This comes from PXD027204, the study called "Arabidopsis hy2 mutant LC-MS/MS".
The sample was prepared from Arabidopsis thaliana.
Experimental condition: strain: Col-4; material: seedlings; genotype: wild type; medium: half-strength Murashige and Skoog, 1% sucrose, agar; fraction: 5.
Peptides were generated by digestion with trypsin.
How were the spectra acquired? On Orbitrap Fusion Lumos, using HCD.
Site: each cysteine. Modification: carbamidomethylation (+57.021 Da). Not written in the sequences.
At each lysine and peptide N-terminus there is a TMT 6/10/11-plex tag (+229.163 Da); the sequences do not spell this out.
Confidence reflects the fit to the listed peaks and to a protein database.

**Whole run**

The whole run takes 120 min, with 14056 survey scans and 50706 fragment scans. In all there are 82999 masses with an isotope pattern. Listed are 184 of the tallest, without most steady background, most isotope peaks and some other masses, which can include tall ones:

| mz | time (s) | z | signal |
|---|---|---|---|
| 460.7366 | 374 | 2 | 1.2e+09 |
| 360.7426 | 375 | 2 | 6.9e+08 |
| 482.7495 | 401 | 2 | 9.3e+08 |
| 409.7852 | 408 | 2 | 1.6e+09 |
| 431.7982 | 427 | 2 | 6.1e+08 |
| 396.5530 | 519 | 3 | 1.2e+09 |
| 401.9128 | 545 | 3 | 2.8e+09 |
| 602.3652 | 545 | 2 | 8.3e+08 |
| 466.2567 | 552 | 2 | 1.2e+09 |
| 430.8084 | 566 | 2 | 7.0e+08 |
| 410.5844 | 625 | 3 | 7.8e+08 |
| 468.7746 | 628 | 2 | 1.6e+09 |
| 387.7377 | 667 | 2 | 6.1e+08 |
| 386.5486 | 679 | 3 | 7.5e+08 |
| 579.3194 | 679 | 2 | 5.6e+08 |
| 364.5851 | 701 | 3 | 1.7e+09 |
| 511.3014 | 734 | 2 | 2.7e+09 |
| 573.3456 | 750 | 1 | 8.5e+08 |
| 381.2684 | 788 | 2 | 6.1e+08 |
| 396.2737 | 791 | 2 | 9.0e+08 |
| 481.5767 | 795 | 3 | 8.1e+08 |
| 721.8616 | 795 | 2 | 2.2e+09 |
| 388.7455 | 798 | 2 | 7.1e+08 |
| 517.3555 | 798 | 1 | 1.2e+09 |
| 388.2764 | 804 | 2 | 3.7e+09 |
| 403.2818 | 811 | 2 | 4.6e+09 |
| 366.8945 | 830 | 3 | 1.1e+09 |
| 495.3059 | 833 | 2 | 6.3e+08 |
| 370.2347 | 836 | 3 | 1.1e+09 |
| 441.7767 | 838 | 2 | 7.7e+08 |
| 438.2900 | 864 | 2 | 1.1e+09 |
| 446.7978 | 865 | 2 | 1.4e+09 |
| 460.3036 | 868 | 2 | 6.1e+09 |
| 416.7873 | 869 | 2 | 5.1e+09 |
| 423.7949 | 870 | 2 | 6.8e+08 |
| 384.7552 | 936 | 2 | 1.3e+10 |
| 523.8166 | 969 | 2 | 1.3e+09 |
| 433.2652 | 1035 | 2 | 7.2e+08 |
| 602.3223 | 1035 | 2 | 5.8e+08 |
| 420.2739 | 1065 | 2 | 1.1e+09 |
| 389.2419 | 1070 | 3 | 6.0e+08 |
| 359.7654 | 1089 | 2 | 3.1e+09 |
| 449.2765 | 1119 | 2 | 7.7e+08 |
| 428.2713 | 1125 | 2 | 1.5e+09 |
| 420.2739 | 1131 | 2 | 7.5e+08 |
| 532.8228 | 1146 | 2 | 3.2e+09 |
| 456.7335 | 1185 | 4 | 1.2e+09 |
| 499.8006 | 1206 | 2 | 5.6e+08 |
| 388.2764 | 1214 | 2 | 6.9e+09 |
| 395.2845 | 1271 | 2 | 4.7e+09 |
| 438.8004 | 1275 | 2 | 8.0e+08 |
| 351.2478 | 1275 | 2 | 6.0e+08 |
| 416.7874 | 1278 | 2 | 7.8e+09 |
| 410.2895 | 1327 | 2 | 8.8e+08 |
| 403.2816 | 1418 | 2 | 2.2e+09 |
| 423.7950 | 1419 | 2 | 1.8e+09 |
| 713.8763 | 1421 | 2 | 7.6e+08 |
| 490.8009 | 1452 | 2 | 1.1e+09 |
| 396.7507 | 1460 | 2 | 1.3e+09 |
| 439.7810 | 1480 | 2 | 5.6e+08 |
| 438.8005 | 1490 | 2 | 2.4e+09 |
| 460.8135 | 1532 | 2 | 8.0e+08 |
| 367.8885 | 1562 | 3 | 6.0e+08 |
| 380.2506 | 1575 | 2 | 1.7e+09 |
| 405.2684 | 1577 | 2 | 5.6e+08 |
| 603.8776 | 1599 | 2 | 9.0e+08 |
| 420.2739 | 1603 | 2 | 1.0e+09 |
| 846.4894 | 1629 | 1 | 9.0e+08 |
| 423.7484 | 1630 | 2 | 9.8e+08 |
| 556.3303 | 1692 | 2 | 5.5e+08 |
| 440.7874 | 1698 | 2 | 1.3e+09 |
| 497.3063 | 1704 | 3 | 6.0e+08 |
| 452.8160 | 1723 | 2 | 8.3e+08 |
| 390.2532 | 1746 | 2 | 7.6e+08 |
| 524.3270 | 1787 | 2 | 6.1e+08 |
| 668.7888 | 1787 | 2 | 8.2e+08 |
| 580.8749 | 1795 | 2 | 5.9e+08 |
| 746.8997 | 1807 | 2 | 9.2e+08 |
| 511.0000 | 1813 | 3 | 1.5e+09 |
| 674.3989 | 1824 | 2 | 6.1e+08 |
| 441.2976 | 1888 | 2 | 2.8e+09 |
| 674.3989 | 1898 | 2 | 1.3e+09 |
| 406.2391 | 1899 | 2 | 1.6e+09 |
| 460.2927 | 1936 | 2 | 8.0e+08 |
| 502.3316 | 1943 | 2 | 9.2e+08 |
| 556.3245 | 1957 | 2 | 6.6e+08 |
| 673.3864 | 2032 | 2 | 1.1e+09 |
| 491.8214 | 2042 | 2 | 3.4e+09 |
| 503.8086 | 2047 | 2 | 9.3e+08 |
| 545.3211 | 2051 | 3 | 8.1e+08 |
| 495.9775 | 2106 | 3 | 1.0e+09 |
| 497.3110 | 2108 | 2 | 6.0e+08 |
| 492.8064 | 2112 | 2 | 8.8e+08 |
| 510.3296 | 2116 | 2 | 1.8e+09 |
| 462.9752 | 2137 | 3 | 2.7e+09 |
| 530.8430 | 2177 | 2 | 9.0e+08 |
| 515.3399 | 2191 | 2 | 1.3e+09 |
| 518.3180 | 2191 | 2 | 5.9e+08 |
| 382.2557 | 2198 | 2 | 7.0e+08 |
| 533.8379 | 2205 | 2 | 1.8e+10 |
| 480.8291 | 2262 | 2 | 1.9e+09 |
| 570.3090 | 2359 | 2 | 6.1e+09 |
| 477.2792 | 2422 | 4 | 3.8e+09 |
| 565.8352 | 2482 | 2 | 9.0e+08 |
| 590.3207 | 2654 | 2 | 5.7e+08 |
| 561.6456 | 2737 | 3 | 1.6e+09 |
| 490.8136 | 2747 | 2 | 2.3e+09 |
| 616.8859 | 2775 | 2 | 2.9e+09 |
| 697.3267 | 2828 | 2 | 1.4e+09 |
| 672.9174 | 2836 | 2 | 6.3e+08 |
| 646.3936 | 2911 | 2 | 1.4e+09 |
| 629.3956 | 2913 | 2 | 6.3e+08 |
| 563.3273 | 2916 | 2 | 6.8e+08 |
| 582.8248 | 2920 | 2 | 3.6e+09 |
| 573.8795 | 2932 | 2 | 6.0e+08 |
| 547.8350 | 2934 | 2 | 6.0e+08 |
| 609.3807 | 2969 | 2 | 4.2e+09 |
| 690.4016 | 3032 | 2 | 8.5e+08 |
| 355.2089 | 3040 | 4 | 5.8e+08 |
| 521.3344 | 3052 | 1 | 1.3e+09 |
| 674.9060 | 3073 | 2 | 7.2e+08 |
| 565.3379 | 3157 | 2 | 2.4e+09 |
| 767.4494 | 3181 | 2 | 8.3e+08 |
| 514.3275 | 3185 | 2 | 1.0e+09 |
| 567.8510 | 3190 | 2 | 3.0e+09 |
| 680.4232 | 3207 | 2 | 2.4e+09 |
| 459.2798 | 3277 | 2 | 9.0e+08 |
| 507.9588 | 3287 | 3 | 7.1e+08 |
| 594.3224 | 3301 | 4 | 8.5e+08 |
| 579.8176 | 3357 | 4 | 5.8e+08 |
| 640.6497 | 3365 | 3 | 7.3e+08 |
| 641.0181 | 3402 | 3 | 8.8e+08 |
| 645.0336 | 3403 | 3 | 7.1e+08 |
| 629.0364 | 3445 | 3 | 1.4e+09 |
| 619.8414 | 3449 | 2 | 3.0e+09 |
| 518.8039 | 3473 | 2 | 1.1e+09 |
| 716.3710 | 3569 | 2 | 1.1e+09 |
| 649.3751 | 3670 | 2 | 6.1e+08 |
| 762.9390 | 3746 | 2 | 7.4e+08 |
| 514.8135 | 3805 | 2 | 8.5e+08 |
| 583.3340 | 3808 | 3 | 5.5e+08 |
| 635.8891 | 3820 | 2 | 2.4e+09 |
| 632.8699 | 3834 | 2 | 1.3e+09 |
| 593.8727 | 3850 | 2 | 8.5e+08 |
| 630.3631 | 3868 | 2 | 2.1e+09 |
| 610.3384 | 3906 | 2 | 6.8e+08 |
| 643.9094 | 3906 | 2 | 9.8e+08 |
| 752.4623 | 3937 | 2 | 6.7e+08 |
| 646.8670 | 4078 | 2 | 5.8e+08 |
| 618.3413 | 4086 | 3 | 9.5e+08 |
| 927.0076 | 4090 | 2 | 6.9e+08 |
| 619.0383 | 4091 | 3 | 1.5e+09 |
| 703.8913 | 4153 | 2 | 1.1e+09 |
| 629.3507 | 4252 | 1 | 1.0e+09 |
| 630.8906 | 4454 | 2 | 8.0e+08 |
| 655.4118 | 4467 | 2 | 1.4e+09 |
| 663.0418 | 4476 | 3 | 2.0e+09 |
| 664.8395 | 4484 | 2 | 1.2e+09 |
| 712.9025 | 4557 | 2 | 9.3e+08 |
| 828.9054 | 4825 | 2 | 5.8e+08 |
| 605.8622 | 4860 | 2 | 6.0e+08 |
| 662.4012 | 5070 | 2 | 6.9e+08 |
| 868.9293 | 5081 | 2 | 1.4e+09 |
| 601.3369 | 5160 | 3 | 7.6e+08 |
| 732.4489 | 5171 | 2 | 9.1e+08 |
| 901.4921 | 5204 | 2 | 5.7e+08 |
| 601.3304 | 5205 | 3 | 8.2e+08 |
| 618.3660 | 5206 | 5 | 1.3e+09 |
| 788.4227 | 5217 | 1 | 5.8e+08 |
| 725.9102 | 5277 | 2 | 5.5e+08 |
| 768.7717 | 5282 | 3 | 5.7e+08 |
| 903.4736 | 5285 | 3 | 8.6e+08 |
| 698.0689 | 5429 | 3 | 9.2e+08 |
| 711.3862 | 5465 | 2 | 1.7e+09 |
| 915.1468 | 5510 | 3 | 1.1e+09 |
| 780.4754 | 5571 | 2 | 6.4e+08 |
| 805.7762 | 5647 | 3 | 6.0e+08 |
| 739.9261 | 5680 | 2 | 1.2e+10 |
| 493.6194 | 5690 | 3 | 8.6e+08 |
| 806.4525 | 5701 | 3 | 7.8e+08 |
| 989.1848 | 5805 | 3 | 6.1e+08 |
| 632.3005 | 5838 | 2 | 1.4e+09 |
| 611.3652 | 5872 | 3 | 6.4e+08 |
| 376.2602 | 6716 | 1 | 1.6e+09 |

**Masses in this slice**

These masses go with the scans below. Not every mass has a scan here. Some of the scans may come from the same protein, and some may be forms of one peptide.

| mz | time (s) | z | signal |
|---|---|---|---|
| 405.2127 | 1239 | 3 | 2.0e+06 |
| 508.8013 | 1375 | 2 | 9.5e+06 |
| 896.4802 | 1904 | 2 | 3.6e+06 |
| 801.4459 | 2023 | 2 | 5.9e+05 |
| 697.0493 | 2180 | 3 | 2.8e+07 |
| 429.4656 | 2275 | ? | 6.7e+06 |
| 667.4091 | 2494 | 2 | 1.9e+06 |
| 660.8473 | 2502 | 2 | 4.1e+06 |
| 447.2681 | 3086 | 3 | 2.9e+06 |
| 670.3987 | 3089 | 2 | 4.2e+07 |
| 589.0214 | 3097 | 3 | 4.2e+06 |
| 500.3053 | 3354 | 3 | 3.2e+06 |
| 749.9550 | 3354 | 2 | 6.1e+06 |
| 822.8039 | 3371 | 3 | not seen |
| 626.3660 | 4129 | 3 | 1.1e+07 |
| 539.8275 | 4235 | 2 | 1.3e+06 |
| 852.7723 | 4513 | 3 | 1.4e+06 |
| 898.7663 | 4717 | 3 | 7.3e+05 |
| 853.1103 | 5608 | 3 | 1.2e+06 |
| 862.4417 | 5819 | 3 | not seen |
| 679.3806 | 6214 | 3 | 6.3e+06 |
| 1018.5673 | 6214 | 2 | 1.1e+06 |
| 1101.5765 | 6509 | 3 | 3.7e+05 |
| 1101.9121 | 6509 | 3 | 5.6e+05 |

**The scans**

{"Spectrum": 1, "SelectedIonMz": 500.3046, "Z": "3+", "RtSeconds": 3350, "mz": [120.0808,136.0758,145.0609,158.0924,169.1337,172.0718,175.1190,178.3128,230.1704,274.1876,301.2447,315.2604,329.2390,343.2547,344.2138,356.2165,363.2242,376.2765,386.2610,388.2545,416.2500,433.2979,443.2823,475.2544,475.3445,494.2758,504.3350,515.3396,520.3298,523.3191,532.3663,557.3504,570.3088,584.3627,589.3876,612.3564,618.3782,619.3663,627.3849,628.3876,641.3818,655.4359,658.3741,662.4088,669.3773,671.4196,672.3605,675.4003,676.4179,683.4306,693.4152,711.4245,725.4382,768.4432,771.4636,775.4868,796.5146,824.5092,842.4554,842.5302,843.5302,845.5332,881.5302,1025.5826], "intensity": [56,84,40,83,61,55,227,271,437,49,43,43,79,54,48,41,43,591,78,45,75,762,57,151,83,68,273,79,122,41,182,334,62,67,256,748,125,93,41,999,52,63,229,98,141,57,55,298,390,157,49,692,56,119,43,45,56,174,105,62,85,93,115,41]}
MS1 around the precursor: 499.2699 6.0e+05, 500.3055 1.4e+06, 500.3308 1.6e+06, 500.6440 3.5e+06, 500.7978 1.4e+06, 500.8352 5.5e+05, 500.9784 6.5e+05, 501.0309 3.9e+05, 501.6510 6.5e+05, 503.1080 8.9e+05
Identified fragments: {"376.2765": "y1 +K", "433.2979": "y2 +G", "504.3350": "y3 +A", "618.3782": "y4 +N", "675.4003": "y5 +G", "329.2390": "b1 +V", "386.2610": "b2 +G", "612.3564": "b4 +PE", "711.4245": "b5 +V", "824.5092": "b6 +L", "881.5302": "b7 +G", "658.3741": "y5-NH3", "771.4636": "y6-NH3", "693.4152": "b5-H2O", "301.2447": "a1", "584.3627": "a4", "683.4306": "a5", "796.5146": "a6", "172.0718": "internal GN", "230.1704": "intact tag"}
First choice: VGPEVLGNAGK
Est. probability: 0.99
Alternatives: none close

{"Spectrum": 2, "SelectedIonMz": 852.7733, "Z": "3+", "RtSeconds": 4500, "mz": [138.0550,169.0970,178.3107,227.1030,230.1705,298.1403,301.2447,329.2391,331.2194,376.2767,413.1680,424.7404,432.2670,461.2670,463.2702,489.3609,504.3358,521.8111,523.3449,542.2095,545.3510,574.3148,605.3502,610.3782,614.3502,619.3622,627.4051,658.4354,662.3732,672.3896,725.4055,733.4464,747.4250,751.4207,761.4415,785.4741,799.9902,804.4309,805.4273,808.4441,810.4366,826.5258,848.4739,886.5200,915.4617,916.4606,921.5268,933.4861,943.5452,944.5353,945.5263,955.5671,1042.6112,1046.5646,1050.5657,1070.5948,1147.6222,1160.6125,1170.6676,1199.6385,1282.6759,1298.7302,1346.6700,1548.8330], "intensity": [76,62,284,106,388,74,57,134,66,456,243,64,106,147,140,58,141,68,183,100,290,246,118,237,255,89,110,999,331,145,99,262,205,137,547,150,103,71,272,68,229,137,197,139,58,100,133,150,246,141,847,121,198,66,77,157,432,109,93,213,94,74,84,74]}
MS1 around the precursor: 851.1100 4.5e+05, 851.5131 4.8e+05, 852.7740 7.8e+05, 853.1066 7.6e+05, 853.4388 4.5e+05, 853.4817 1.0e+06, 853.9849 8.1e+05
Identified fragments: {"376.2767": "y1 +K", "523.3449": "y2 +F", "610.3782": "y3 +S", "725.4055": "y4 +D", "331.2194": "b1 +T", "432.2670": "b2 +T", "545.3510": "b3 +I", "658.4354": "b4 +L", "826.5258": "b6 +PA", "955.5671": "b7 +E", "808.4441": "y5-CH4SO", "921.5268": "y6-CH4SO", "1050.5657": "y7-CH4SO", "1147.6222": "y8-CH4SO", "298.1403": "internal PAE", "230.1705": "intact tag"}
First choice: TTILPAEEEMPEIM[Oxidation]DSFK at M+1
Est. probability: 0.55
Alternatives: TTILPAEEEM[Oxidation]PEIMDSFK at M+1 (0.40)
These differ only in where the modification sits.

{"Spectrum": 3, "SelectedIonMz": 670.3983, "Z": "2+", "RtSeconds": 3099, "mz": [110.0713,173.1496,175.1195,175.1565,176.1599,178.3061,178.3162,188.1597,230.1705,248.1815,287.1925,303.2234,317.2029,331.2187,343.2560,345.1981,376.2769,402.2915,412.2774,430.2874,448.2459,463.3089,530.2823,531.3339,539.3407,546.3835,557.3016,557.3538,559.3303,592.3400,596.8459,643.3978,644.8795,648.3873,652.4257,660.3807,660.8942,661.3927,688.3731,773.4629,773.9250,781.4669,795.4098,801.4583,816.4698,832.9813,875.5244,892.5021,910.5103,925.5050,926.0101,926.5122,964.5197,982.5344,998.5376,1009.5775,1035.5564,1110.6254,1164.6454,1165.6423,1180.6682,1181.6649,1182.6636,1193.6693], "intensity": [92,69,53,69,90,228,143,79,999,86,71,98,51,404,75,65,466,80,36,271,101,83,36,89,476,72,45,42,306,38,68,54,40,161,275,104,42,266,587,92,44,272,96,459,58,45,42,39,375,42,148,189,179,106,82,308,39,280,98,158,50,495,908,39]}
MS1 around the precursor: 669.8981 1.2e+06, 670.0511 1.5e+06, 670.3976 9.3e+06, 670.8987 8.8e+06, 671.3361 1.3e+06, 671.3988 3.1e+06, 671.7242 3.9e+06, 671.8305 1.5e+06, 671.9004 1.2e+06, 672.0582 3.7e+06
Identified fragments: {"376.2769": "y1 +K", "539.3407": "y2 +Y", "652.4257": "y3 +I", "781.4669": "y4 +E", "910.5103": "y5 +E", "1009.5775": "y6 +V", "331.2187": "b1 +T", "430.2874": "b2 +V", "559.3303": "b3 +E", "688.3731": "b4 +E", "801.4583": "b5 +I", "964.5197": "b6 +Y", "892.5021": "y5-H2O", "412.2774": "b2-H2O", "303.2234": "a1", "402.2915": "a2", "531.3339": "a3", "660.3807": "a4", "773.4629": "a5", "661.3927": "prec-H2O 2+", "230.1705": "intact tag"}
First choice: TVEEIYK
Est. probability: 0.99
Alternatives: none close

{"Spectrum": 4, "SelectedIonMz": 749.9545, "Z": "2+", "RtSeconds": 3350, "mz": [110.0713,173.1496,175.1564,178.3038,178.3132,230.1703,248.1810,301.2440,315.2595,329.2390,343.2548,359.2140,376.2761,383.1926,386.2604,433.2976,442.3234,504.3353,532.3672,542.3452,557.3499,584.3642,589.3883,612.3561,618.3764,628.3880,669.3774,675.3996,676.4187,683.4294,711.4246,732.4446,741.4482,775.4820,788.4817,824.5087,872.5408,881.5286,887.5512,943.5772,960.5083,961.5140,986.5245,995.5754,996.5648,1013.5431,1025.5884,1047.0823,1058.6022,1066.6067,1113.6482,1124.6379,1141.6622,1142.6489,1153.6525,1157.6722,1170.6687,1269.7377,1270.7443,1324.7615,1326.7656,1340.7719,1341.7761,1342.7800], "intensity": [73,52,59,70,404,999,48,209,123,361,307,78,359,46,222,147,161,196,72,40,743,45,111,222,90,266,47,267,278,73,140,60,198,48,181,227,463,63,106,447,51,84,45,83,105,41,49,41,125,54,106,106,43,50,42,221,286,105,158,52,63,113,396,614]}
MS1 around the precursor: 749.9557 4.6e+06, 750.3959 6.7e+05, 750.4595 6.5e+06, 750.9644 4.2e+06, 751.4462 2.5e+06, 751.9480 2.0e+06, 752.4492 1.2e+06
The same neutral mass as scan 1, in a different charge state and at about the same time. The peaks in common include that scan's b5, b6, b7, y1, y2, y3, y4 and y5.
Identified fragments: {"376.2761": "y1 +K", "433.2976": "y2 +G", "504.3353": "y3 +A", "618.3764": "y4 +N", "675.3996": "y5 +G", "788.4817": "y6 +L", "887.5512": "y7 +V", "1113.6482": "y9 +PE", "1170.6687": "y10 +G", "329.2390": "b1 +V", "386.2604": "b2 +G", "612.3561": "b4 +PE", "711.4246": "b5 +V", "824.5087": "b6 +L", "881.5286": "b7 +G", "995.5754": "b8 +N", "1066.6067": "b9 +A", "1153.6525": "y10-NH3", "301.2440": "a1", "584.3642": "a4", "683.4294": "a5", "383.1926": "internal GPEV", "230.1703": "intact tag"}
First choice: VGPEVLGNAGK
Est. probability: 0.99
Alternatives: none close

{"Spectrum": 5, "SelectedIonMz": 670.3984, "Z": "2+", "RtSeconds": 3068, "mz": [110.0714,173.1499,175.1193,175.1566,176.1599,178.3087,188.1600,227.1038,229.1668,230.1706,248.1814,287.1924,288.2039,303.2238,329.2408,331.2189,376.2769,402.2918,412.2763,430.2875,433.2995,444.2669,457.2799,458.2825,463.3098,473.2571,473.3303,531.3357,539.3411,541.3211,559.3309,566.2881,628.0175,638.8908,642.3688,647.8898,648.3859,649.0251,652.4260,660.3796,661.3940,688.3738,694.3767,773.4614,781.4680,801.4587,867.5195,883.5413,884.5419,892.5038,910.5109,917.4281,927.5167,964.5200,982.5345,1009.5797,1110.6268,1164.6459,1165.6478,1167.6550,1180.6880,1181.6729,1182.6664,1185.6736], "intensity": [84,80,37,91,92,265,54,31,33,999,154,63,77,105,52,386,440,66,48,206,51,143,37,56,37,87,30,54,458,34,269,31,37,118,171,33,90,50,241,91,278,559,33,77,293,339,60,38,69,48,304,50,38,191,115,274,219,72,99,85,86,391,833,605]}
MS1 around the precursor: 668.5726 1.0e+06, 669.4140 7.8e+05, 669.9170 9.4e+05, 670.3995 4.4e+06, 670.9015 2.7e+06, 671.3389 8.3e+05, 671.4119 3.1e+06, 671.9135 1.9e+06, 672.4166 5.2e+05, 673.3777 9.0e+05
Same precursor as scan 3. Recurring here: that scan's b5, b6, y1, y2, y3, y4, y5 and y6.
Identified fragments: {"376.2769": "y1 +K", "539.3411": "y2 +Y", "652.4260": "y3 +I", "781.4680": "y4 +E", "910.5109": "y5 +E", "1009.5797": "y6 +V", "331.2189": "b1 +T", "430.2875": "b2 +V", "559.3309": "b3 +E", "688.3738": "b4 +E", "801.4587": "b5 +I", "964.5200": "b6 +Y", "892.5038": "y5-H2O", "412.2763": "b2-H2O", "541.3211": "b3-H2O", "303.2238": "a1", "402.2918": "a2", "531.3357": "a3", "660.3796": "a4", "773.4614": "a5", "661.3940": "prec-H2O 2+", "230.1706": "intact tag"}
First choice: TVEEIYK
Est. probability: 0.99
Alternatives: none close

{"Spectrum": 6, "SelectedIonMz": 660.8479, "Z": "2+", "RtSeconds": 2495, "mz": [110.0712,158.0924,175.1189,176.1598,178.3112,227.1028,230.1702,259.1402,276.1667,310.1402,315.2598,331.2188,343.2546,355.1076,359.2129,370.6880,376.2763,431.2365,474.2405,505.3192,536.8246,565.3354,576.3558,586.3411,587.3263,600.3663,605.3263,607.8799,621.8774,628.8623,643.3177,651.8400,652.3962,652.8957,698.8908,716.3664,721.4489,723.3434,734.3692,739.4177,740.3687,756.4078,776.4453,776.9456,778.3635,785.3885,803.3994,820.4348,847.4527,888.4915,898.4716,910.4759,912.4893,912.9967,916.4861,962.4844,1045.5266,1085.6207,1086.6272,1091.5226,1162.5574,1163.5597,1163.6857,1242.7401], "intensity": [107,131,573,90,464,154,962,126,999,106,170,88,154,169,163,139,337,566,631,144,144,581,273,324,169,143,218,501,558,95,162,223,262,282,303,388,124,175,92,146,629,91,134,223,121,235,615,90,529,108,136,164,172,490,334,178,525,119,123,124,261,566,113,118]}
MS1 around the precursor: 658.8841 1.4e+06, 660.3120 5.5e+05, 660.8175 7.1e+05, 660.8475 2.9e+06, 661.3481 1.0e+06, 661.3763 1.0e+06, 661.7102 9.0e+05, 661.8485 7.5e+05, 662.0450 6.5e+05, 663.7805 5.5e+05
Identified fragments: {"175.1189": "y1 +R", "276.1667": "y2 +T", "605.3263": "y5 +SIE", "734.3692": "y6 +E", "847.4527": "y7 +I", "962.4844": "y8 +D", "359.2129": "b1 +E", "474.2405": "b2 +D", "587.3263": "b3 +I", "716.3664": "b4 +E", "803.3994": "b5 +S", "916.4861": "b6 +I", "1045.5266": "b7 +E", "158.0924": "y1-NH3", "259.1402": "y2-NH3", "785.3885": "b5-H2O", "898.4716": "b6-H2O", "331.2188": "a1", "888.4915": "a6", "651.8400": "prec-H2O 2+", "230.1702": "intact tag"}
First choice: EDIESIETR
Est. probability: 0.99
Alternatives: none close

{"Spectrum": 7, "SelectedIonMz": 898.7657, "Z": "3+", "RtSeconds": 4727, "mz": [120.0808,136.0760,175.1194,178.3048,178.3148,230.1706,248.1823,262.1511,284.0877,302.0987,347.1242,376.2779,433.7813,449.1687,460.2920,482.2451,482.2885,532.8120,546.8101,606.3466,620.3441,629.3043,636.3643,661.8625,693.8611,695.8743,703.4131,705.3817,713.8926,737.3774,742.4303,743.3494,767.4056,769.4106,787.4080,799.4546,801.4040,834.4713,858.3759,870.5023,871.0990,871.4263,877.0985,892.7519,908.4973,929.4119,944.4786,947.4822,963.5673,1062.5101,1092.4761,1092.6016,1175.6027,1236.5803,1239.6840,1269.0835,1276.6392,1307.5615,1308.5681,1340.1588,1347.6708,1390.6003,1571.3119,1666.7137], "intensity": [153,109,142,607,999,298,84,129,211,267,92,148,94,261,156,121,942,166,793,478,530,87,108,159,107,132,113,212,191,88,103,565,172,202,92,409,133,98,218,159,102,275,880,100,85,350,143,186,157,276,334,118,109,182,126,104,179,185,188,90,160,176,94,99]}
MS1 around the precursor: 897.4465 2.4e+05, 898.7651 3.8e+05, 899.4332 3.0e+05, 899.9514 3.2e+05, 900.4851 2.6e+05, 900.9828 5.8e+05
Identified fragments: {"175.1194": "y1 +R", "262.1511": "y2 +S", "629.3043": "y5 +FGY", "743.3494": "y6 +N", "858.3759": "y7 +D", "929.4119": "y8 +A", "1092.4761": "y9 +Y", "1307.5615": "y11 +SQ", "963.5673": "b4", "482.2885": "b4 2+", "1092.6016": "b5 +E", "546.8101": "b5 2+", "1239.6840": "b6 +F", "620.3441": "b6 2+", "693.8611": "b7 2+ +M[Oxidation]", "737.3774": "b8 2+ +S", "801.4040": "b9 2+ +Q", "1390.6003": "y12-CH4SO", "1666.7137": "y14-CH4SO", "877.0985": "prec-CH4SO 3+", "892.7519": "prec-NH3 3+", "120.0808": "imm. F", "136.0760": "imm. Y", "230.1706": "intact tag", "1308.5681": "y11 M+1"}
First choice: KFNDEFM[Oxidation]SQYADNFGYSR at M+1
Est. probability: 0.99
Alternatives: none close

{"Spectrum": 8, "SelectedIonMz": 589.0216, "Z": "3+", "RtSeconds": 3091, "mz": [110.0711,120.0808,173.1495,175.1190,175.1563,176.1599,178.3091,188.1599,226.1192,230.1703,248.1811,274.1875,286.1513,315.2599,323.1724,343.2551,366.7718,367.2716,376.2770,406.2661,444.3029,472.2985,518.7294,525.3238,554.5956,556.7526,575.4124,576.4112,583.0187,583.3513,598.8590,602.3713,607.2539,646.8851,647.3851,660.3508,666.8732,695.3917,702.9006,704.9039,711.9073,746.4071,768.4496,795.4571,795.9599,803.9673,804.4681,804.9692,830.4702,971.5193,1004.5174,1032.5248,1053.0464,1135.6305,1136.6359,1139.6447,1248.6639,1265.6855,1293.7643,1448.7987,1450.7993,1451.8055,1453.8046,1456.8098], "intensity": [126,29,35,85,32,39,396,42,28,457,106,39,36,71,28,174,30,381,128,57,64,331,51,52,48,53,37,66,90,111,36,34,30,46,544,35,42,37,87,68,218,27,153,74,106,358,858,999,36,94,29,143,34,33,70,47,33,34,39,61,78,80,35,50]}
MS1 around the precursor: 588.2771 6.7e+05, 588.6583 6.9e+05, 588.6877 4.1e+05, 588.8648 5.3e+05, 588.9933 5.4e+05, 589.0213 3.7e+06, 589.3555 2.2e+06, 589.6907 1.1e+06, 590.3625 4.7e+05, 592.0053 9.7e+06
Identified fragments: {"376.2770": "y1 +K", "367.2716": "y2 2+ +K", "525.3238": "y5 2+ +NSD", "598.8590": "y6 2+ +F", "1293.7643": "y7 +P", "647.3851": "y7 2+", "711.9073": "y8 2+ +E", "343.2551": "b1 +I", "472.2985": "b2 +E", "830.4702": "b5 +PFN", "1032.5248": "b7 +SD", "695.3917": "b8 2+ +K", "702.9006": "y8-H2O 2+", "315.2599": "a1", "444.3029": "a2", "583.0187": "prec-H2O 3+", "583.3513": "prec-NH3 3+", "120.0808": "imm. F", "230.1703": "intact tag"}
First choice: IEPFNSDKK
Est. probability: 0.99
Alternatives: none close

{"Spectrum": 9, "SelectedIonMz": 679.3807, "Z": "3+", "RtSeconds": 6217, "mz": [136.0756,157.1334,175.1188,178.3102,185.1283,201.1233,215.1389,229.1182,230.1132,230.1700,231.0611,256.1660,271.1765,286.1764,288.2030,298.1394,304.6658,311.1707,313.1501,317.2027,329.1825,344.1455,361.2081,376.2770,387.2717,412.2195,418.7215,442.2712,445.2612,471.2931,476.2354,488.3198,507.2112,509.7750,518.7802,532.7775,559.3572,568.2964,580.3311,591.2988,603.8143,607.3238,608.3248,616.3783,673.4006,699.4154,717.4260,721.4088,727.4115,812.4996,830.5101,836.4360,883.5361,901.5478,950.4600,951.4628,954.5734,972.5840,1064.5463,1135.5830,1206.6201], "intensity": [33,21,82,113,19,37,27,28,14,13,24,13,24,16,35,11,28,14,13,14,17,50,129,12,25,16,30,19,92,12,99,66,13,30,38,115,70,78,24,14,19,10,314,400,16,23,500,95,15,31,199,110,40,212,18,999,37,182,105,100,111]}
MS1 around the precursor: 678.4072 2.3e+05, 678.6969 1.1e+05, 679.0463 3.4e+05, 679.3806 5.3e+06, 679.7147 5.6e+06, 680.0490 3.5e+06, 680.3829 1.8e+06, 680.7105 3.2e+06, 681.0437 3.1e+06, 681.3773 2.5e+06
Identified fragments: {"175.1188": "y1 +R", "288.2030": "y2 +I", "387.2717": "y3 +V", "488.3198": "y4 +T", "559.3572": "y5 +A", "616.3783": "y6 +G", "717.4260": "y7 +T", "830.5101": "y8 +L", "901.5478": "y9 +A", "972.5840": "y10 +A", "317.2027": "b1 +S", "445.2612": "b2 +Q", "608.3248": "b3 +Y", "721.4088": "b4 +L", "836.4360": "b5 +D", "951.4628": "b6 +D", "1064.5463": "b7 +I", "1135.5830": "b8 +A", "1206.6201": "b9 +A", "271.1765": "y2-NH3", "471.2931": "y4-NH3", "699.4154": "y7-H2O", "812.4996": "y8-H2O", "883.5361": "y9-H2O", "442.2712": "y9-H2O 2+", "954.5734": "y10-H2O", "591.2988": "b3-NH3", "580.3311": "a3", "157.1334": "internal IA-CO", "185.1283": "internal IA", "201.1233": "internal TV", "215.1389": "internal LT", "229.1182": "internal LD", "230.1132": "internal TGA", "231.0611": "internal DD", "256.1660": "internal IAA", "286.1764": "internal ALT", "329.1825": "internal GATV", "344.1455": "internal LDD", "507.2112": "internal YLDD", "136.0756": "imm. Y", "230.1700": "intact tag"}
First choice: SQYLDDIAALTGATVIR
Est. probability: 0.99
Alternatives: none close

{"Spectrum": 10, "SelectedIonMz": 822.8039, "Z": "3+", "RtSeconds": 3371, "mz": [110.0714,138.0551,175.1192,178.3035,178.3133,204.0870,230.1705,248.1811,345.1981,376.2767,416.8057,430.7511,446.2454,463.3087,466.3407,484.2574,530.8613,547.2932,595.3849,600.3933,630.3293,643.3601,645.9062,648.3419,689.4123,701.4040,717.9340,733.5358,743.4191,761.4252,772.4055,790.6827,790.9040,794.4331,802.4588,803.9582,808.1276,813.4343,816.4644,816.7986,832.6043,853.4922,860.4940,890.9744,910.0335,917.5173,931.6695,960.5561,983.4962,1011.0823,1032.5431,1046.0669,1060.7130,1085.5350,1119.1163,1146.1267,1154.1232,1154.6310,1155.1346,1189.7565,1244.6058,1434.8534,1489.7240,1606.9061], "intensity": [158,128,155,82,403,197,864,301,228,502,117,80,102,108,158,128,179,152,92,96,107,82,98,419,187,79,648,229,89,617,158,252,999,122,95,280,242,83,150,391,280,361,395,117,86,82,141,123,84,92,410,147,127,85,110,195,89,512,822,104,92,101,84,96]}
Identified fragments: {"376.2767": "y1 +K", "733.5358": "y2 +K", "832.6043": "y3 +V", "416.8057": "y3 2+", "931.6695": "y4 +V", "466.3407": "y4 2+", "1060.7130": "y5 +E", "530.8613": "y5 2+", "1189.7565": "y6 +E", "595.3849": "y6 2+", "645.9062": "y7 2+ +T", "1434.8534": "y9 +GS", "717.9340": "y9 2+", "1606.9061": "y11 +GD", "803.9582": "y11 2+", "853.4922": "y12 2+ +V", "910.0335": "y13 2+ +I", "960.5561": "y14 2+ +T", "1011.0823": "y15 2+ +T", "345.1981": "b1 +D", "446.2454": "b2 +T", "547.2932": "b3 +T", "648.3419": "b4 +T", "761.4252": "b5 +I", "860.4940": "b6 +V", "917.5173": "b7 +G", "1032.5431": "b8 +D", "1046.0669": "b16 2+", "630.3293": "b4-H2O", "743.4191": "b5-H2O", "816.7986": "prec-H2O 3+", "230.1705": "intact tag"}
First choice: DTTTIVGDGSTEEVVKK
Est. probability: 0.99
Alternatives: none close

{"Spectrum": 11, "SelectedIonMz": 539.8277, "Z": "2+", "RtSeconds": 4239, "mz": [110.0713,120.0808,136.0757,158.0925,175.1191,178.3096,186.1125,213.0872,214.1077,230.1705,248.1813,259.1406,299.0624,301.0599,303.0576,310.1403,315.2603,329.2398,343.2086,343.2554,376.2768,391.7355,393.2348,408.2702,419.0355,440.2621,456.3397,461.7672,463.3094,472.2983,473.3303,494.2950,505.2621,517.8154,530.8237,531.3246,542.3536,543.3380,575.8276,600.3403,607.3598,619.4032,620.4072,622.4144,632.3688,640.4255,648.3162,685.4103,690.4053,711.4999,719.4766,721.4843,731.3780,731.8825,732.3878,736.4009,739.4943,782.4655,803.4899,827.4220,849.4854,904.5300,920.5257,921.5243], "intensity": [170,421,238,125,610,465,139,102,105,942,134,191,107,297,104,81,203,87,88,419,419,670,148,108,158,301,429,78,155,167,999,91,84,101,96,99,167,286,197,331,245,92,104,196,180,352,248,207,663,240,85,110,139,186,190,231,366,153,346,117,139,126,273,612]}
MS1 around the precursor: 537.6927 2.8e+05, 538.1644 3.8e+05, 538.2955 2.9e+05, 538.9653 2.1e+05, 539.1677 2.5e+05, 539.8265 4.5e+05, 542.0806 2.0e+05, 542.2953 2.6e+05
Identified fragments: {"175.1191": "y1 +R", "607.3598": "y5", "736.4009": "y6 +E", "343.2554": "b1 +I", "472.2983": "b2 +E", "543.3380": "b3 +A", "690.4053": "b4 +F", "803.4899": "b5 +I", "904.5300": "b6 +T", "158.0925": "y1-NH3", "259.1406": "y2-NH3", "315.2603": "a1", "530.8237": "prec-H2O 2+", "120.0808": "imm. F", "230.1705": "intact tag", "531.3246": "prec-H2O 2+ M+1"}
First choice: IEAFITR
Est. probability: 0.99
Alternatives: none close

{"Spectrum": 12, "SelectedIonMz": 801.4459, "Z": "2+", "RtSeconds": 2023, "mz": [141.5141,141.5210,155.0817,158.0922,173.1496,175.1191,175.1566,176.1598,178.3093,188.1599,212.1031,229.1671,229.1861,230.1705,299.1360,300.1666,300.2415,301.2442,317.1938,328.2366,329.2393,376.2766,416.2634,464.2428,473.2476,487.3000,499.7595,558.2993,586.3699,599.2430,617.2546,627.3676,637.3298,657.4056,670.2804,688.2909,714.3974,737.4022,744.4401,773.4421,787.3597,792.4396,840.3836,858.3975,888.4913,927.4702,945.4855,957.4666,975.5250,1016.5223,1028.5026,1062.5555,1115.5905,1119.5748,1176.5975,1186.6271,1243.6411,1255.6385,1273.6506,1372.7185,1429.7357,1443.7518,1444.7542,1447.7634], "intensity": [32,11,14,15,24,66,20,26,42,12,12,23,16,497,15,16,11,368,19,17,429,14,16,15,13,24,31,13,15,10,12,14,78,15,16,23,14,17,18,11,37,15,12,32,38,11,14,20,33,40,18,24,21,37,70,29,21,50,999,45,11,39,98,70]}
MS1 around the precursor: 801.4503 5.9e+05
Identified fragments: {"175.1191": "y1 +R", "317.1938": "y3 +AA", "416.2634": "y4 +V", "487.3000": "y5 +A", "586.3699": "y6 +V", "657.4056": "y7 +A", "744.4401": "y8 +S", "888.4913": "y10 +SG", "975.5250": "y11 +S", "1062.5555": "y12 +S", "1119.5748": "y13 +G", "1176.5975": "y14 +G", "1273.6506": "y15 +P", "637.3298": "y15 2+", "329.2393": "b1 +V", "627.3676": "b5", "714.3974": "b6 +S", "945.4855": "b9 +SGS", "1016.5223": "b10 +A", "1115.5905": "b11 +V", "1186.6271": "b12 +A", "158.0922": "y1-NH3", "300.1666": "y3-NH3", "1255.6385": "y15-H2O", "927.4702": "b9-H2O", "301.2442": "a1", "792.4396": "prec-H2O 2+", "155.0817": "internal PG", "212.1031": "internal PGG", "299.1360": "internal PGGS", "230.1705": "intact tag"}
First choice: VPGGSSSGSAVAVAAR
Est. probability: 0.99
Alternatives: none close

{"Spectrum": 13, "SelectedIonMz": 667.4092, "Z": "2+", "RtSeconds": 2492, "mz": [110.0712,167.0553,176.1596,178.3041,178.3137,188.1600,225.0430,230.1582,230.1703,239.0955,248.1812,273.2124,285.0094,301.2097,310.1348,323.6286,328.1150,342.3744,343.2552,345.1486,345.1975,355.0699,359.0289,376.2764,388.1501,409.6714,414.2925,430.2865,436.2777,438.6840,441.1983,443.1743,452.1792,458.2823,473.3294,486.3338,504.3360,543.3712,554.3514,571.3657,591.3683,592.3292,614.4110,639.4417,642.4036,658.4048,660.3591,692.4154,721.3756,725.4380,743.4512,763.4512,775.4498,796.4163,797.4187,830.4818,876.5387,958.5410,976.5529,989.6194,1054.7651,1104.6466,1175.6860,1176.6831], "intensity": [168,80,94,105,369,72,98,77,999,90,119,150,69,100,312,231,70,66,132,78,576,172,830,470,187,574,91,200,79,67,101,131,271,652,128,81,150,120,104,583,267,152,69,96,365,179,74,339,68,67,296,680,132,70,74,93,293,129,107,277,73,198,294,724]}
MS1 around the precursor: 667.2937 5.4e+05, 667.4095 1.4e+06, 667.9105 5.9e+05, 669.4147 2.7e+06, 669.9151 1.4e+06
Identified fragments: {"376.2764": "y1 +K", "504.3360": "y2 +Q", "591.3683": "y3 +S", "692.4154": "y4 +T", "763.4512": "y5 +A", "876.5387": "y6 +I", "989.6194": "y7 +L", "345.1975": "b1 +D", "458.2823": "b2 +L", "571.3657": "b3 +I", "642.4036": "b4 +A", "743.4512": "b5 +T", "830.4818": "b6 +S", "958.5410": "b7 +Q", "725.4380": "b5-H2O", "430.2865": "a2", "543.3712": "a3", "614.4110": "a4", "658.4048": "prec-H2O 2+", "230.1703": "intact tag"}
First choice: DLIATSQK
Est. probability: 0.99
Alternatives: none close

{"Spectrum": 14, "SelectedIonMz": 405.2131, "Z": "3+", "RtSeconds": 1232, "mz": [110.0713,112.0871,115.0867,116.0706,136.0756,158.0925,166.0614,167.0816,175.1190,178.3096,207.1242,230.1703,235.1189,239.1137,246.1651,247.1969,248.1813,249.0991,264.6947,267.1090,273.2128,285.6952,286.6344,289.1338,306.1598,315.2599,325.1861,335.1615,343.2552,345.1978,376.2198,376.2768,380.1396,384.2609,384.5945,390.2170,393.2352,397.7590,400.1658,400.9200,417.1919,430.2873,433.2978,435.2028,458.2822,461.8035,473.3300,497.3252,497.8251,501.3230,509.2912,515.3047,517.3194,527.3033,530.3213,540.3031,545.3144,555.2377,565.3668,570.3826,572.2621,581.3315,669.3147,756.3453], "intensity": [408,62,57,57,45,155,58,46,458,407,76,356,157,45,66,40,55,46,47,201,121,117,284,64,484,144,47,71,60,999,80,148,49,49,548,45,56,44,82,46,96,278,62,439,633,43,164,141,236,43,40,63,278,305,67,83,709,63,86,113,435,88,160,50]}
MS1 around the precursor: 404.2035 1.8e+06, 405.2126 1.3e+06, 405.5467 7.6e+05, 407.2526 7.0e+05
Identified fragments: {"175.1190": "y1 +R", "306.1598": "y2 +M", "435.2028": "y3 +E", "572.2621": "y4 +H", "286.6344": "y4 2+", "669.3147": "y5 +P", "335.1615": "y5 2+", "756.3453": "y6 +S", "345.1978": "b1 +D", "458.2822": "b2 +L", "545.3144": "b3 +S", "390.2170": "b5 2+ +PH", "158.0925": "y1-NH3", "289.1338": "y2-NH3", "417.1919": "y3-H2O", "555.2377": "y4-NH3", "527.3033": "b3-H2O", "430.2873": "a2", "517.3194": "a3", "207.1242": "internal PH-CO", "235.1189": "internal PH", "239.1137": "internal HE-CO", "249.0991": "internal HE-H2O", "267.1090": "internal HE", "110.0713": "imm. H", "112.0871": "imm. R-NH3", "230.1703": "intact tag"}
First choice: DLSPHEMR
Est. probability: 0.99
Alternatives: none close

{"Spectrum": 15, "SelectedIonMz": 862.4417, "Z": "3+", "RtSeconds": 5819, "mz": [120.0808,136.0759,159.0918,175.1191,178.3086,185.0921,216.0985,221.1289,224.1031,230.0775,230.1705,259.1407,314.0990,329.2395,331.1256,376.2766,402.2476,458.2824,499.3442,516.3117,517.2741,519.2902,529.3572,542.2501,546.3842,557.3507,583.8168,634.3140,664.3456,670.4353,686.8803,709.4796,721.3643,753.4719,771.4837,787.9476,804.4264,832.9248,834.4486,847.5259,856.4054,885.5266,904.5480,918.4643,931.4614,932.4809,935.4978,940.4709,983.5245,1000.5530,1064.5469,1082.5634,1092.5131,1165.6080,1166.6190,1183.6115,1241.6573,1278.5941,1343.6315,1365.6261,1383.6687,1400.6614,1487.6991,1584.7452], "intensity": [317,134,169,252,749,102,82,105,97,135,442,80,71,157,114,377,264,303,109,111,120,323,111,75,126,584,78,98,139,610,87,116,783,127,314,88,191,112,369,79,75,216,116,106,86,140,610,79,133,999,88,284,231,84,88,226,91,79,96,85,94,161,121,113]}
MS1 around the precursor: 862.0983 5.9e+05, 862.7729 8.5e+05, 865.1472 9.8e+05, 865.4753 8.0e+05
Identified fragments: {"175.1191": "y1 +R", "402.2476": "y3 +NL", "517.2741": "y4 +D", "259.1407": "y4 2+", "664.3456": "y5 +F", "721.3643": "y6 +G", "834.4486": "y7 +L", "935.4978": "y8 +T", "1082.5634": "y9 +F", "1183.6115": "y10 +T", "1400.6614": "y12 +GC", "1487.6991": "y13 +S", "1584.7452": "y14 +P", "329.2395": "b1 +V", "458.2824": "b2 +E", "557.3507": "b3 +V", "670.4353": "b4 +I", "771.4837": "b5 +T", "885.5266": "b6 +N", "1000.5530": "b7 +D", "1241.6573": "b10 +PSG", "918.4643": "y8-NH3", "1064.5469": "y9-H2O", "1165.6080": "y10-H2O", "753.4719": "b5-H2O", "983.5245": "b7-NH3", "1166.6190": "b9-H2O", "1383.6687": "b11-H2O", "529.3572": "a3", "185.0921": "internal PS", "216.0985": "internal TN", "230.0775": "internal ND", "331.1256": "internal TND", "120.0808": "imm. F", "230.1705": "intact tag"}
First choice: VEVITNDPSGCTFTLGFDNLR at M+1
Est. probability: 0.99
Alternatives: none close

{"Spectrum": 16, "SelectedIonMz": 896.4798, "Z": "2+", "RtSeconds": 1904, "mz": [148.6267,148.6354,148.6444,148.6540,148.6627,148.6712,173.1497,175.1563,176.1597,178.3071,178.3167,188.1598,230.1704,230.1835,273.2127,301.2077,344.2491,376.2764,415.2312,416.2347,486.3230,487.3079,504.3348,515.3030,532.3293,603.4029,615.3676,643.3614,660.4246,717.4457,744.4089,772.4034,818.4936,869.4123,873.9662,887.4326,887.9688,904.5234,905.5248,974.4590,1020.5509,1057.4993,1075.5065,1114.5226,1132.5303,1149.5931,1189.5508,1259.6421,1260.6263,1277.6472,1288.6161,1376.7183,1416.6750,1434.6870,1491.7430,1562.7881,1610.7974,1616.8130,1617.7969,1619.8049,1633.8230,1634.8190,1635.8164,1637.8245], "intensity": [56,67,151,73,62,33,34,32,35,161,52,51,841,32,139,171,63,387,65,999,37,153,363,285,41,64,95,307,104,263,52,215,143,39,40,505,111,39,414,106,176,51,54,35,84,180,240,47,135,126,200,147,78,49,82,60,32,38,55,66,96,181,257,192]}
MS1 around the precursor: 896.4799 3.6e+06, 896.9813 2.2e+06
Identified fragments: {"376.2764": "y1 +K", "504.3348": "y2 +Q", "603.4029": "y3 +V", "660.4246": "y4 +G", "717.4457": "y5 +G", "818.4936": "y6 +T", "905.5248": "y7 +S", "1020.5509": "y8 +D", "1149.5931": "y9 +E", "1277.6472": "y10 +Q", "1376.7183": "y11 +V", "1491.7430": "y12 +D", "301.2077": "b1 +A", "416.2347": "b2 +D", "515.3030": "b3 +V", "643.3614": "b4 +Q", "772.4034": "b5 +E", "887.4326": "b6 +D", "974.4590": "b7 +S", "1075.5065": "b8 +T", "1132.5303": "b9 +G", "1189.5508": "b10 +G", "1288.6161": "b11 +V", "1416.6750": "b12 +Q", "486.3230": "y2-H2O", "1259.6421": "y10-H2O", "1260.6263": "y10-NH3", "869.4123": "b6-H2O", "1057.4993": "b8-H2O", "1114.5226": "b9-H2O", "273.2127": "a1", "487.3079": "a3", "615.3676": "a4", "744.4089": "a5", "887.9688": "prec-NH3 2+", "230.1704": "intact tag"}
First choice: ADVQEDSTGGVQK
Est. probability: 0.99
Alternatives: none close

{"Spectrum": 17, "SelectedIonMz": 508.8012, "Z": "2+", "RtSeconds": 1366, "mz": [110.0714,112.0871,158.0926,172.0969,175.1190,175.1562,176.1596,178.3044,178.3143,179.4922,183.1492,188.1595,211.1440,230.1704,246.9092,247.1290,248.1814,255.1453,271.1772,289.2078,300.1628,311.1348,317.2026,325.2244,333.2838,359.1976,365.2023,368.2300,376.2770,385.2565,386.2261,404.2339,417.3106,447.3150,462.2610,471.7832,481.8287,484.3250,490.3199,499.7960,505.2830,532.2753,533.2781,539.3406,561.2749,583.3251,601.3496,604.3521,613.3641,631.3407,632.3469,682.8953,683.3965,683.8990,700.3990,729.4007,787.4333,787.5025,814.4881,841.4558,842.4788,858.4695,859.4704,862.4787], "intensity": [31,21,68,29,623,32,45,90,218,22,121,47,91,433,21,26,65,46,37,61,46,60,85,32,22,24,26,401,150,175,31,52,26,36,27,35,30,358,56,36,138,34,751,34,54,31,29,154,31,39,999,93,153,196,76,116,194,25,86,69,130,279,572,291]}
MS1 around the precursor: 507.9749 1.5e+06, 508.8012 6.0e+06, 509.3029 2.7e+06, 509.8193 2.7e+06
Identified fragments: {"175.1190": "y1 +R", "385.2565": "y3 +PI", "484.3250": "y4 +V", "613.3641": "y5 +E", "700.3990": "y6 +S", "317.2026": "b1 +S", "404.2339": "b2 +S", "533.2781": "b3 +E", "632.3469": "b4 +V", "729.4007": "b5 +P", "842.4788": "b6 +I", "158.0926": "y1-NH3", "271.1772": "y2-NH3", "368.2300": "y3-NH3", "386.2261": "b2-H2O", "289.2078": "a1", "505.2830": "a3", "604.3521": "a4", "814.4881": "a6", "499.7960": "prec-H2O 2+", "183.1492": "internal PI-CO", "211.1440": "internal PI", "112.0871": "imm. R-NH3", "230.1704": "intact tag"}
First choice: SSEVPIR
Est. probability: 0.99
Alternatives: none close

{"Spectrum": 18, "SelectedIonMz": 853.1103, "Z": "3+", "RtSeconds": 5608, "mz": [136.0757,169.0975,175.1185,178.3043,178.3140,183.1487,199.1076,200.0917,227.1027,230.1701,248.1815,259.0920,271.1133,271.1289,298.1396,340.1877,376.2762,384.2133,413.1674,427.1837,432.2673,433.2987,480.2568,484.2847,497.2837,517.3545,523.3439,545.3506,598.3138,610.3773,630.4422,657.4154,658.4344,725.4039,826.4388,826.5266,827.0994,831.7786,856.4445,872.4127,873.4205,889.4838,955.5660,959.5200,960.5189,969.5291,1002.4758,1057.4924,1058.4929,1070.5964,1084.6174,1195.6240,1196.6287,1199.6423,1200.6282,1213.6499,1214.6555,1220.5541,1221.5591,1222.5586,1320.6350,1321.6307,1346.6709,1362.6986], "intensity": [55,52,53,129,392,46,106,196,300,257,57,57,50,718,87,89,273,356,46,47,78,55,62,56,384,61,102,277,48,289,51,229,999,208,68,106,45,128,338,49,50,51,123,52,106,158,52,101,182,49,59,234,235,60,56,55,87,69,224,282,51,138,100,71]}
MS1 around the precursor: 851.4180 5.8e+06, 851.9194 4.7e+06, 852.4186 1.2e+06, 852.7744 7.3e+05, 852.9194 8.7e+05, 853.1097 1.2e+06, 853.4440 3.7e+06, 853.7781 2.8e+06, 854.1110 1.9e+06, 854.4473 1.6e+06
Identified fragments: {"376.2762": "y1 +K", "523.3439": "y2 +F", "610.3773": "y3 +S", "725.4039": "y4 +D", "856.4445": "y5 +M", "969.5291": "y6 +I", "1195.6240": "y8 +PE", "598.3138": "y8 2+", "432.2673": "b2 +TT", "545.3506": "b3 +I", "658.4344": "b4 +L", "826.5266": "b6 +PA", "955.5660": "b7 +E", "1084.6174": "b8 +E", "1213.6499": "b9 +E", "517.3545": "a3", "630.4422": "a4", "298.1396": "internal PAE", "340.1877": "internal PEI", "427.1837": "internal PAEE", "230.1701": "intact tag", "1196.6287": "y8 M+1", "1214.6555": "b9 M+1"}
First choice: TTILPAEEEM[Oxidation]PEIMDSFK at M+2
Est. probability: 0.99
Alternatives: none close

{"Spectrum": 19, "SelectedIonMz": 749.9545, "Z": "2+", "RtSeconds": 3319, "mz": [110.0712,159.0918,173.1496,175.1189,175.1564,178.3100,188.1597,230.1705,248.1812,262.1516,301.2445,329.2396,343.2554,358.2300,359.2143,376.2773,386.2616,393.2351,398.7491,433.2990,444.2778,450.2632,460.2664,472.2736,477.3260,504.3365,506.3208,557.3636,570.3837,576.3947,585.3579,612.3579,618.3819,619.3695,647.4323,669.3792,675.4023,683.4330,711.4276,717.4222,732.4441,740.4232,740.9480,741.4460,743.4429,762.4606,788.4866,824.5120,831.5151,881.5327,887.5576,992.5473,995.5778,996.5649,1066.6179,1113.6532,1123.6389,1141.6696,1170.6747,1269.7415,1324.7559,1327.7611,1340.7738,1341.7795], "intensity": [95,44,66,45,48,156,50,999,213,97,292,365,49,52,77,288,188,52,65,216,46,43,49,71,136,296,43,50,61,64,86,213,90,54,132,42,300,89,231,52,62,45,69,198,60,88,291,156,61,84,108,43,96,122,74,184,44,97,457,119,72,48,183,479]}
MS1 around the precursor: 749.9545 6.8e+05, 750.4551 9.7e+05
The same precursor as scan 4. Shared peaks include scan 4's y2, y3, y4, y5, y6, y7, y9 and y10.
Identified fragments: {"376.2773": "y1 +K", "433.2990": "y2 +G", "504.3365": "y3 +A", "618.3819": "y4 +N", "675.4023": "y5 +G", "788.4866": "y6 +L", "887.5576": "y7 +V", "444.2778": "y7 2+", "1113.6532": "y9 +PE", "1170.6747": "y10 +G", "329.2396": "b1 +V", "386.2616": "b2 +G", "612.3579": "b4 +PE", "711.4276": "b5 +V", "824.5120": "b6 +L", "881.5327": "b7 +G", "995.5778": "b8 +N", "1066.6179": "b9 +A", "1123.6389": "b10 +G", "301.2445": "a1", "683.4330": "a5", "740.9480": "prec-H2O 2+", "741.4460": "prec-NH3 2+", "230.1705": "intact tag"}
First choice: VGPEVLGNAGK
Est. probability: 0.99
Alternatives: none close

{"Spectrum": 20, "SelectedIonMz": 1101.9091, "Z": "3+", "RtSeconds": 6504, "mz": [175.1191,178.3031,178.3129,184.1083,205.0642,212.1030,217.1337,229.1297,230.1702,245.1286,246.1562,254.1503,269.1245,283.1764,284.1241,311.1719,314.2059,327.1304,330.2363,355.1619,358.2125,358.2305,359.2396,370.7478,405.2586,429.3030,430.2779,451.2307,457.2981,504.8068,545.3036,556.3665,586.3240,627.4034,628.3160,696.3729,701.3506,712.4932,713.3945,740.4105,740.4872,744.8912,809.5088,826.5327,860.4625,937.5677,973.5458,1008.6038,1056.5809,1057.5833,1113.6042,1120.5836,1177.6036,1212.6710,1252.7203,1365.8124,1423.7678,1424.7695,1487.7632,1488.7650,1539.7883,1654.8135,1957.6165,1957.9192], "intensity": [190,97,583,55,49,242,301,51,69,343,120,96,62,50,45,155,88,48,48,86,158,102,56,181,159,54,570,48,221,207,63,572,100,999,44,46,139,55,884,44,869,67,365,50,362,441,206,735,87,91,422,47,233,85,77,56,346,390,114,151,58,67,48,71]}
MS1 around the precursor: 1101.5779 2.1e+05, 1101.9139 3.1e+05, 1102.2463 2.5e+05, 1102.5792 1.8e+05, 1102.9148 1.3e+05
Identified fragments: {"175.1191": "y1 +R", "246.1562": "y2 +A", "359.2396": "y3 +I", "430.2779": "y4 +A", "545.3036": "y5 +D", "713.3945": "y7 +PA", "860.4625": "y8 +F", "973.5458": "y9 +I", "1120.5836": "y10 +M[Oxidation]", "1177.6036": "y11 +G", "1487.7632": "y14 +PNV", "358.2305": "b1 +Q", "457.2981": "b2 +V", "556.3665": "b3 +V", "1212.6710": "b9", "229.1297": "y2-NH3", "696.3729": "y7-NH3", "1056.5809": "y10-CH4SO", "1113.6042": "y11-CH4SO", "1423.7678": "y14-CH4SO", "330.2363": "a1", "429.3030": "a2", "284.1241": "internal PAD", "311.1719": "internal PNV", "327.1304": "internal DPN", "355.1619": "internal PADA", "358.2125": "internal PFL", "586.3240": "internal PFLLD", "628.3160": "internal PNVGM[Oxidation]I", "701.3506": "internal PFLLDD", "230.1702": "intact tag", "1057.5833": "y10-CH4SO M+1", "1424.7695": "y14-CH4SO M+1", "1488.7650": "y14 M+1"}
First choice: QVVSLCQAPFLLDDPNVGM[Oxidation]IFPADAIAR at M+1
Est. probability: 0.65
Alternatives: QVVSLCQAPFLLDDPN[Deamidated]VGM[Oxidation]IFPADAIAR (0.35)
Deamidation and a 13C precursor both add about 1 Da.

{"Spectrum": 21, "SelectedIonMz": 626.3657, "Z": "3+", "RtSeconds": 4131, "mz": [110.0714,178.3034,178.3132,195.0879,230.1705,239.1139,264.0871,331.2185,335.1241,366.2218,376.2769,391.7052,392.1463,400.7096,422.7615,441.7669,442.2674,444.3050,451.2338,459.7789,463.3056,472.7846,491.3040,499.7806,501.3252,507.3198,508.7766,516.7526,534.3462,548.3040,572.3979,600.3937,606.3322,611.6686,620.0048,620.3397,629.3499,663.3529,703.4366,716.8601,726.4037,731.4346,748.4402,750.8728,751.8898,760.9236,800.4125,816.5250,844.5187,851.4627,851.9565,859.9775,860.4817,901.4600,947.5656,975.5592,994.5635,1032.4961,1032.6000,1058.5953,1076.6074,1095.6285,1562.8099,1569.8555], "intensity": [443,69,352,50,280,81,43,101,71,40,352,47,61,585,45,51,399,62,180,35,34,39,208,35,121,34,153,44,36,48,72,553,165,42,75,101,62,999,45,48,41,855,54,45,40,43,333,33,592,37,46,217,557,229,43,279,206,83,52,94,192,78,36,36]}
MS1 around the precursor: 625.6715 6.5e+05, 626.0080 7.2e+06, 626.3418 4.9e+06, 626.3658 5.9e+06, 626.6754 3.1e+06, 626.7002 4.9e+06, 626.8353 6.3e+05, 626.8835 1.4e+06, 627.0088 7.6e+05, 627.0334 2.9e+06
Identified fragments: no ion series assigned
First choice: unassigned

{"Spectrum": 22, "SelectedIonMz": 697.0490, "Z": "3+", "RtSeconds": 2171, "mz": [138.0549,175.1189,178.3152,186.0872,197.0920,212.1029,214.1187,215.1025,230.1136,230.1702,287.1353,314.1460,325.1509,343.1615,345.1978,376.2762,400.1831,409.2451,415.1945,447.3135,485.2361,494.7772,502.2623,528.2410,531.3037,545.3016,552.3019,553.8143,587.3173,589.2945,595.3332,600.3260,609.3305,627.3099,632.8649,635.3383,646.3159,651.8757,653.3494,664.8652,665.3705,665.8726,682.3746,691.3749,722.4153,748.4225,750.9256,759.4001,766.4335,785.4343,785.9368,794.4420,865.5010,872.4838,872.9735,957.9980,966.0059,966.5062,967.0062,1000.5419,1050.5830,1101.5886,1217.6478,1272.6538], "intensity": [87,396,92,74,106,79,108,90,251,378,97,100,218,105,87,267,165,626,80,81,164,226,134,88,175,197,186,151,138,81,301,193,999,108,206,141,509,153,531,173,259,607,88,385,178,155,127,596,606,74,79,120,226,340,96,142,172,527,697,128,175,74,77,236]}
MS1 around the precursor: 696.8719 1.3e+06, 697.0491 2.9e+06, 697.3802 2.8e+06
Identified fragments: {"175.1189": "y1 +R", "502.2623": "y4 +PTE", "589.2945": "y5 +S", "646.3159": "y6 +G", "759.4001": "y7 +L", "872.4838": "y8 +I", "1000.5419": "y9 +Q", "1101.5886": "y10 +T", "1272.6538": "y12 +GN", "872.9735": "y14 2+ +KD", "345.1978": "b1 +D", "409.2451": "b3 2+ +KD", "494.7772": "b5 2+ +GN", "545.3016": "b6 2+ +T", "1217.6478": "b7 +Q", "609.3305": "b7 2+", "665.8726": "b8 2+ +I", "722.4153": "b9 2+ +L", "750.9256": "b10 2+ +G", "794.4420": "b11 2+ +S", "287.1353": "y2-NH3", "485.2361": "y4-NH3", "600.3260": "b7-H2O 2+", "785.4343": "b11-H2O 2+", "691.3749": "prec-NH3 3+", "212.1029": "internal TQ-H2O", "230.1136": "internal TQ", "343.1615": "internal GSPT", "230.1702": "intact tag", "785.9368": "b11-H2O 2+ M+1"}
First choice: DKDGNTQILGSPTER
Est. probability: 0.99
Alternatives: none close

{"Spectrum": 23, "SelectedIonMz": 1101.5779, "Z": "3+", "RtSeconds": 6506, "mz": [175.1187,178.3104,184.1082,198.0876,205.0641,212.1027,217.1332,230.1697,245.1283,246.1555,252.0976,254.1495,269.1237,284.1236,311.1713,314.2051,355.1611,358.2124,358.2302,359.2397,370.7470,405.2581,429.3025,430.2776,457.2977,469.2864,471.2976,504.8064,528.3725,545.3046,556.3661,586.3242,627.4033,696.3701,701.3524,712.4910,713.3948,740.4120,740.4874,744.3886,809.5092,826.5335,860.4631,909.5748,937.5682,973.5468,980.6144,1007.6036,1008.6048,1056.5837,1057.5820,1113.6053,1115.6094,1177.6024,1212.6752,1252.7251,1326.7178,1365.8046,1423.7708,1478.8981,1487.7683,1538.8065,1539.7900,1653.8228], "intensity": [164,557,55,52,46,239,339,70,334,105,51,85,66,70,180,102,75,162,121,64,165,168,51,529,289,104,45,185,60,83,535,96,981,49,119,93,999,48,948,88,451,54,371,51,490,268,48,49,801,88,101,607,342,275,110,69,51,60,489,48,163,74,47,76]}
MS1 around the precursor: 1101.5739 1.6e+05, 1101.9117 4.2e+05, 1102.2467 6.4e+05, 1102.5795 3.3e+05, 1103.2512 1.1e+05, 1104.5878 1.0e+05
Identified fragments: {"175.1187": "y1 +R", "246.1555": "y2 +A", "359.2397": "y3 +I", "430.2776": "y4 +A", "545.3046": "y5 +D", "713.3948": "y7 +PA", "860.4631": "y8 +F", "973.5468": "y9 +I", "1177.6024": "y11 +GM[Oxidation]", "1487.7683": "y14 +PNV", "744.3886": "y14 2+", "358.2302": "b1 +Q", "457.2977": "b2 +V", "556.3661": "b3 +V", "1115.6094": "b8", "696.3701": "y7-NH3", "1056.5837": "y10-CH4SO", "1113.6053": "y11-CH4SO", "1212.6752": "y12-CH4SO", "1326.7178": "y13-CH4SO", "1423.7708": "y14-CH4SO", "1538.8065": "y15-CH4SO", "1653.8228": "y16-CH4SO", "429.3025": "a2", "528.3725": "a3", "284.1236": "internal PAD", "311.1713": "internal PNV", "355.1611": "internal PADA", "358.2124": "internal PFL", "471.2976": "internal PFLL", "586.3242": "internal PFLLD", "701.3524": "internal PFLLDD", "230.1697": "intact tag", "1057.5820": "y10-CH4SO M+1"}
First choice: QVVSLCQAPFLLDDPNVGM[Oxidation]IFPADAIAR
Est. probability: 0.99
Alternatives: none close

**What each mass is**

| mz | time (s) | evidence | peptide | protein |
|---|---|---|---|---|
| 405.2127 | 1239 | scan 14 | DLSPHEMR | ACA4 |
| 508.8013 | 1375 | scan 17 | SSEVPIR | ACA4 |
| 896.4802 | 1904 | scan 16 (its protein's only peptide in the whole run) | ADVQEDSTGGVQK | FREE1 (rests on one peptide) |
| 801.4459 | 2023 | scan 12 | VPGGSSSGSAVAVAAR | AMI1 |
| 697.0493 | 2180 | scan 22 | DKDGNTQILGSPTER | ACA4 |
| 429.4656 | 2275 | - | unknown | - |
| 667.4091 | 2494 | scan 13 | DLIATSQK | FRO2 |
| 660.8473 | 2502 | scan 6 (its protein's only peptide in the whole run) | EDIESIETR | SEC3A (rests on one peptide) |
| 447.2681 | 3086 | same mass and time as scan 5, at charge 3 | TVEEIYK | GGAT2 |
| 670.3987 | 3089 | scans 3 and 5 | TVEEIYK | GGAT2 |
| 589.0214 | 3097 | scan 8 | IEPFNSDKK | ACA4 (or a close relative) |
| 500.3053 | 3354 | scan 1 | VGPEVLGNAGK | CPN60B3 |
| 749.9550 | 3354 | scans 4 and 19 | VGPEVLGNAGK | CPN60B3 |
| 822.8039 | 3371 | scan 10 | DTTTIVGDGSTEEVVKK | CPN60B3 |
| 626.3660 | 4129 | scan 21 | unknown | - |
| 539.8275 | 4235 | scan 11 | IEAFITR | FRO2 |
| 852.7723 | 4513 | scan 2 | TTILPAEEEMPEIM[Oxidation]DSFK at M+1 (site uncertain) | GGAT2 |
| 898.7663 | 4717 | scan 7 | KFNDEFM[Oxidation]SQYADNFGYSR at M+1 | GGAT2 |
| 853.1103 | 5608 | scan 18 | TTILPAEEEM[Oxidation]PEIMDSFK at M+2 | GGAT2 |
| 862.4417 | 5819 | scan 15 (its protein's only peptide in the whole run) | VEVITNDPSGCTFTLGFDNLR at M+1 | SEC3A (rests on one peptide) |
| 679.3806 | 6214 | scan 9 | SQYLDDIAALTGATVIR | CPN60B3 |
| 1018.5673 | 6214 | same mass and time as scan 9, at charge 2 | SQYLDDIAALTGATVIR | CPN60B3 |
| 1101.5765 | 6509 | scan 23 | QVVSLCQAPFLLDDPNVGM[Oxidation]IFPADAIAR | GGAT2 |
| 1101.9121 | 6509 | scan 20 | QVVSLCQAPFLLDDPNVGM[Oxidation]IFPADAIAR at M+1 (uncertain) | GGAT2 |

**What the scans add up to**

- Scans 1, 4, 9, 10 and 19: 3 peptides of Chaperonin 60 subunit beta 3, chloroplastic (CPN60B3, C0Z361). These scans cover residues 336-352, 362-372 and 378-394 of its 597 residues.
- Scans 2, 3, 5, 7, 18, 20 and 23: 4 peptides of Glutamate--glyoxylate aminotransferase 2 (GGAT2, Q9S7E9). These scans cover residues 61-88, 313-319 and 445-480 of its 481 residues.
- Scans 6 and 15: 2 peptides of Exocyst complex component SEC3A (SEC3A, Q9SX85). These scans cover residues 95-115 and 286-294 of its 887 residues.
- Scans 8, 14, 17 and 22: 4 peptides of Calcium-transporting ATPase 4, plasma membrane-type (ACA4, O22218). These scans cover residues 135-141, 510-524, 549-557 and 706-713 of its 1030 residues. 1 of the peptides could also come from a close relative.
- Scans 11 and 13: 2 peptides of Ferric reduction oxidase 2 (FRO2, P92949). These scans cover residues 462-469 and 513-519 of its 725 residues.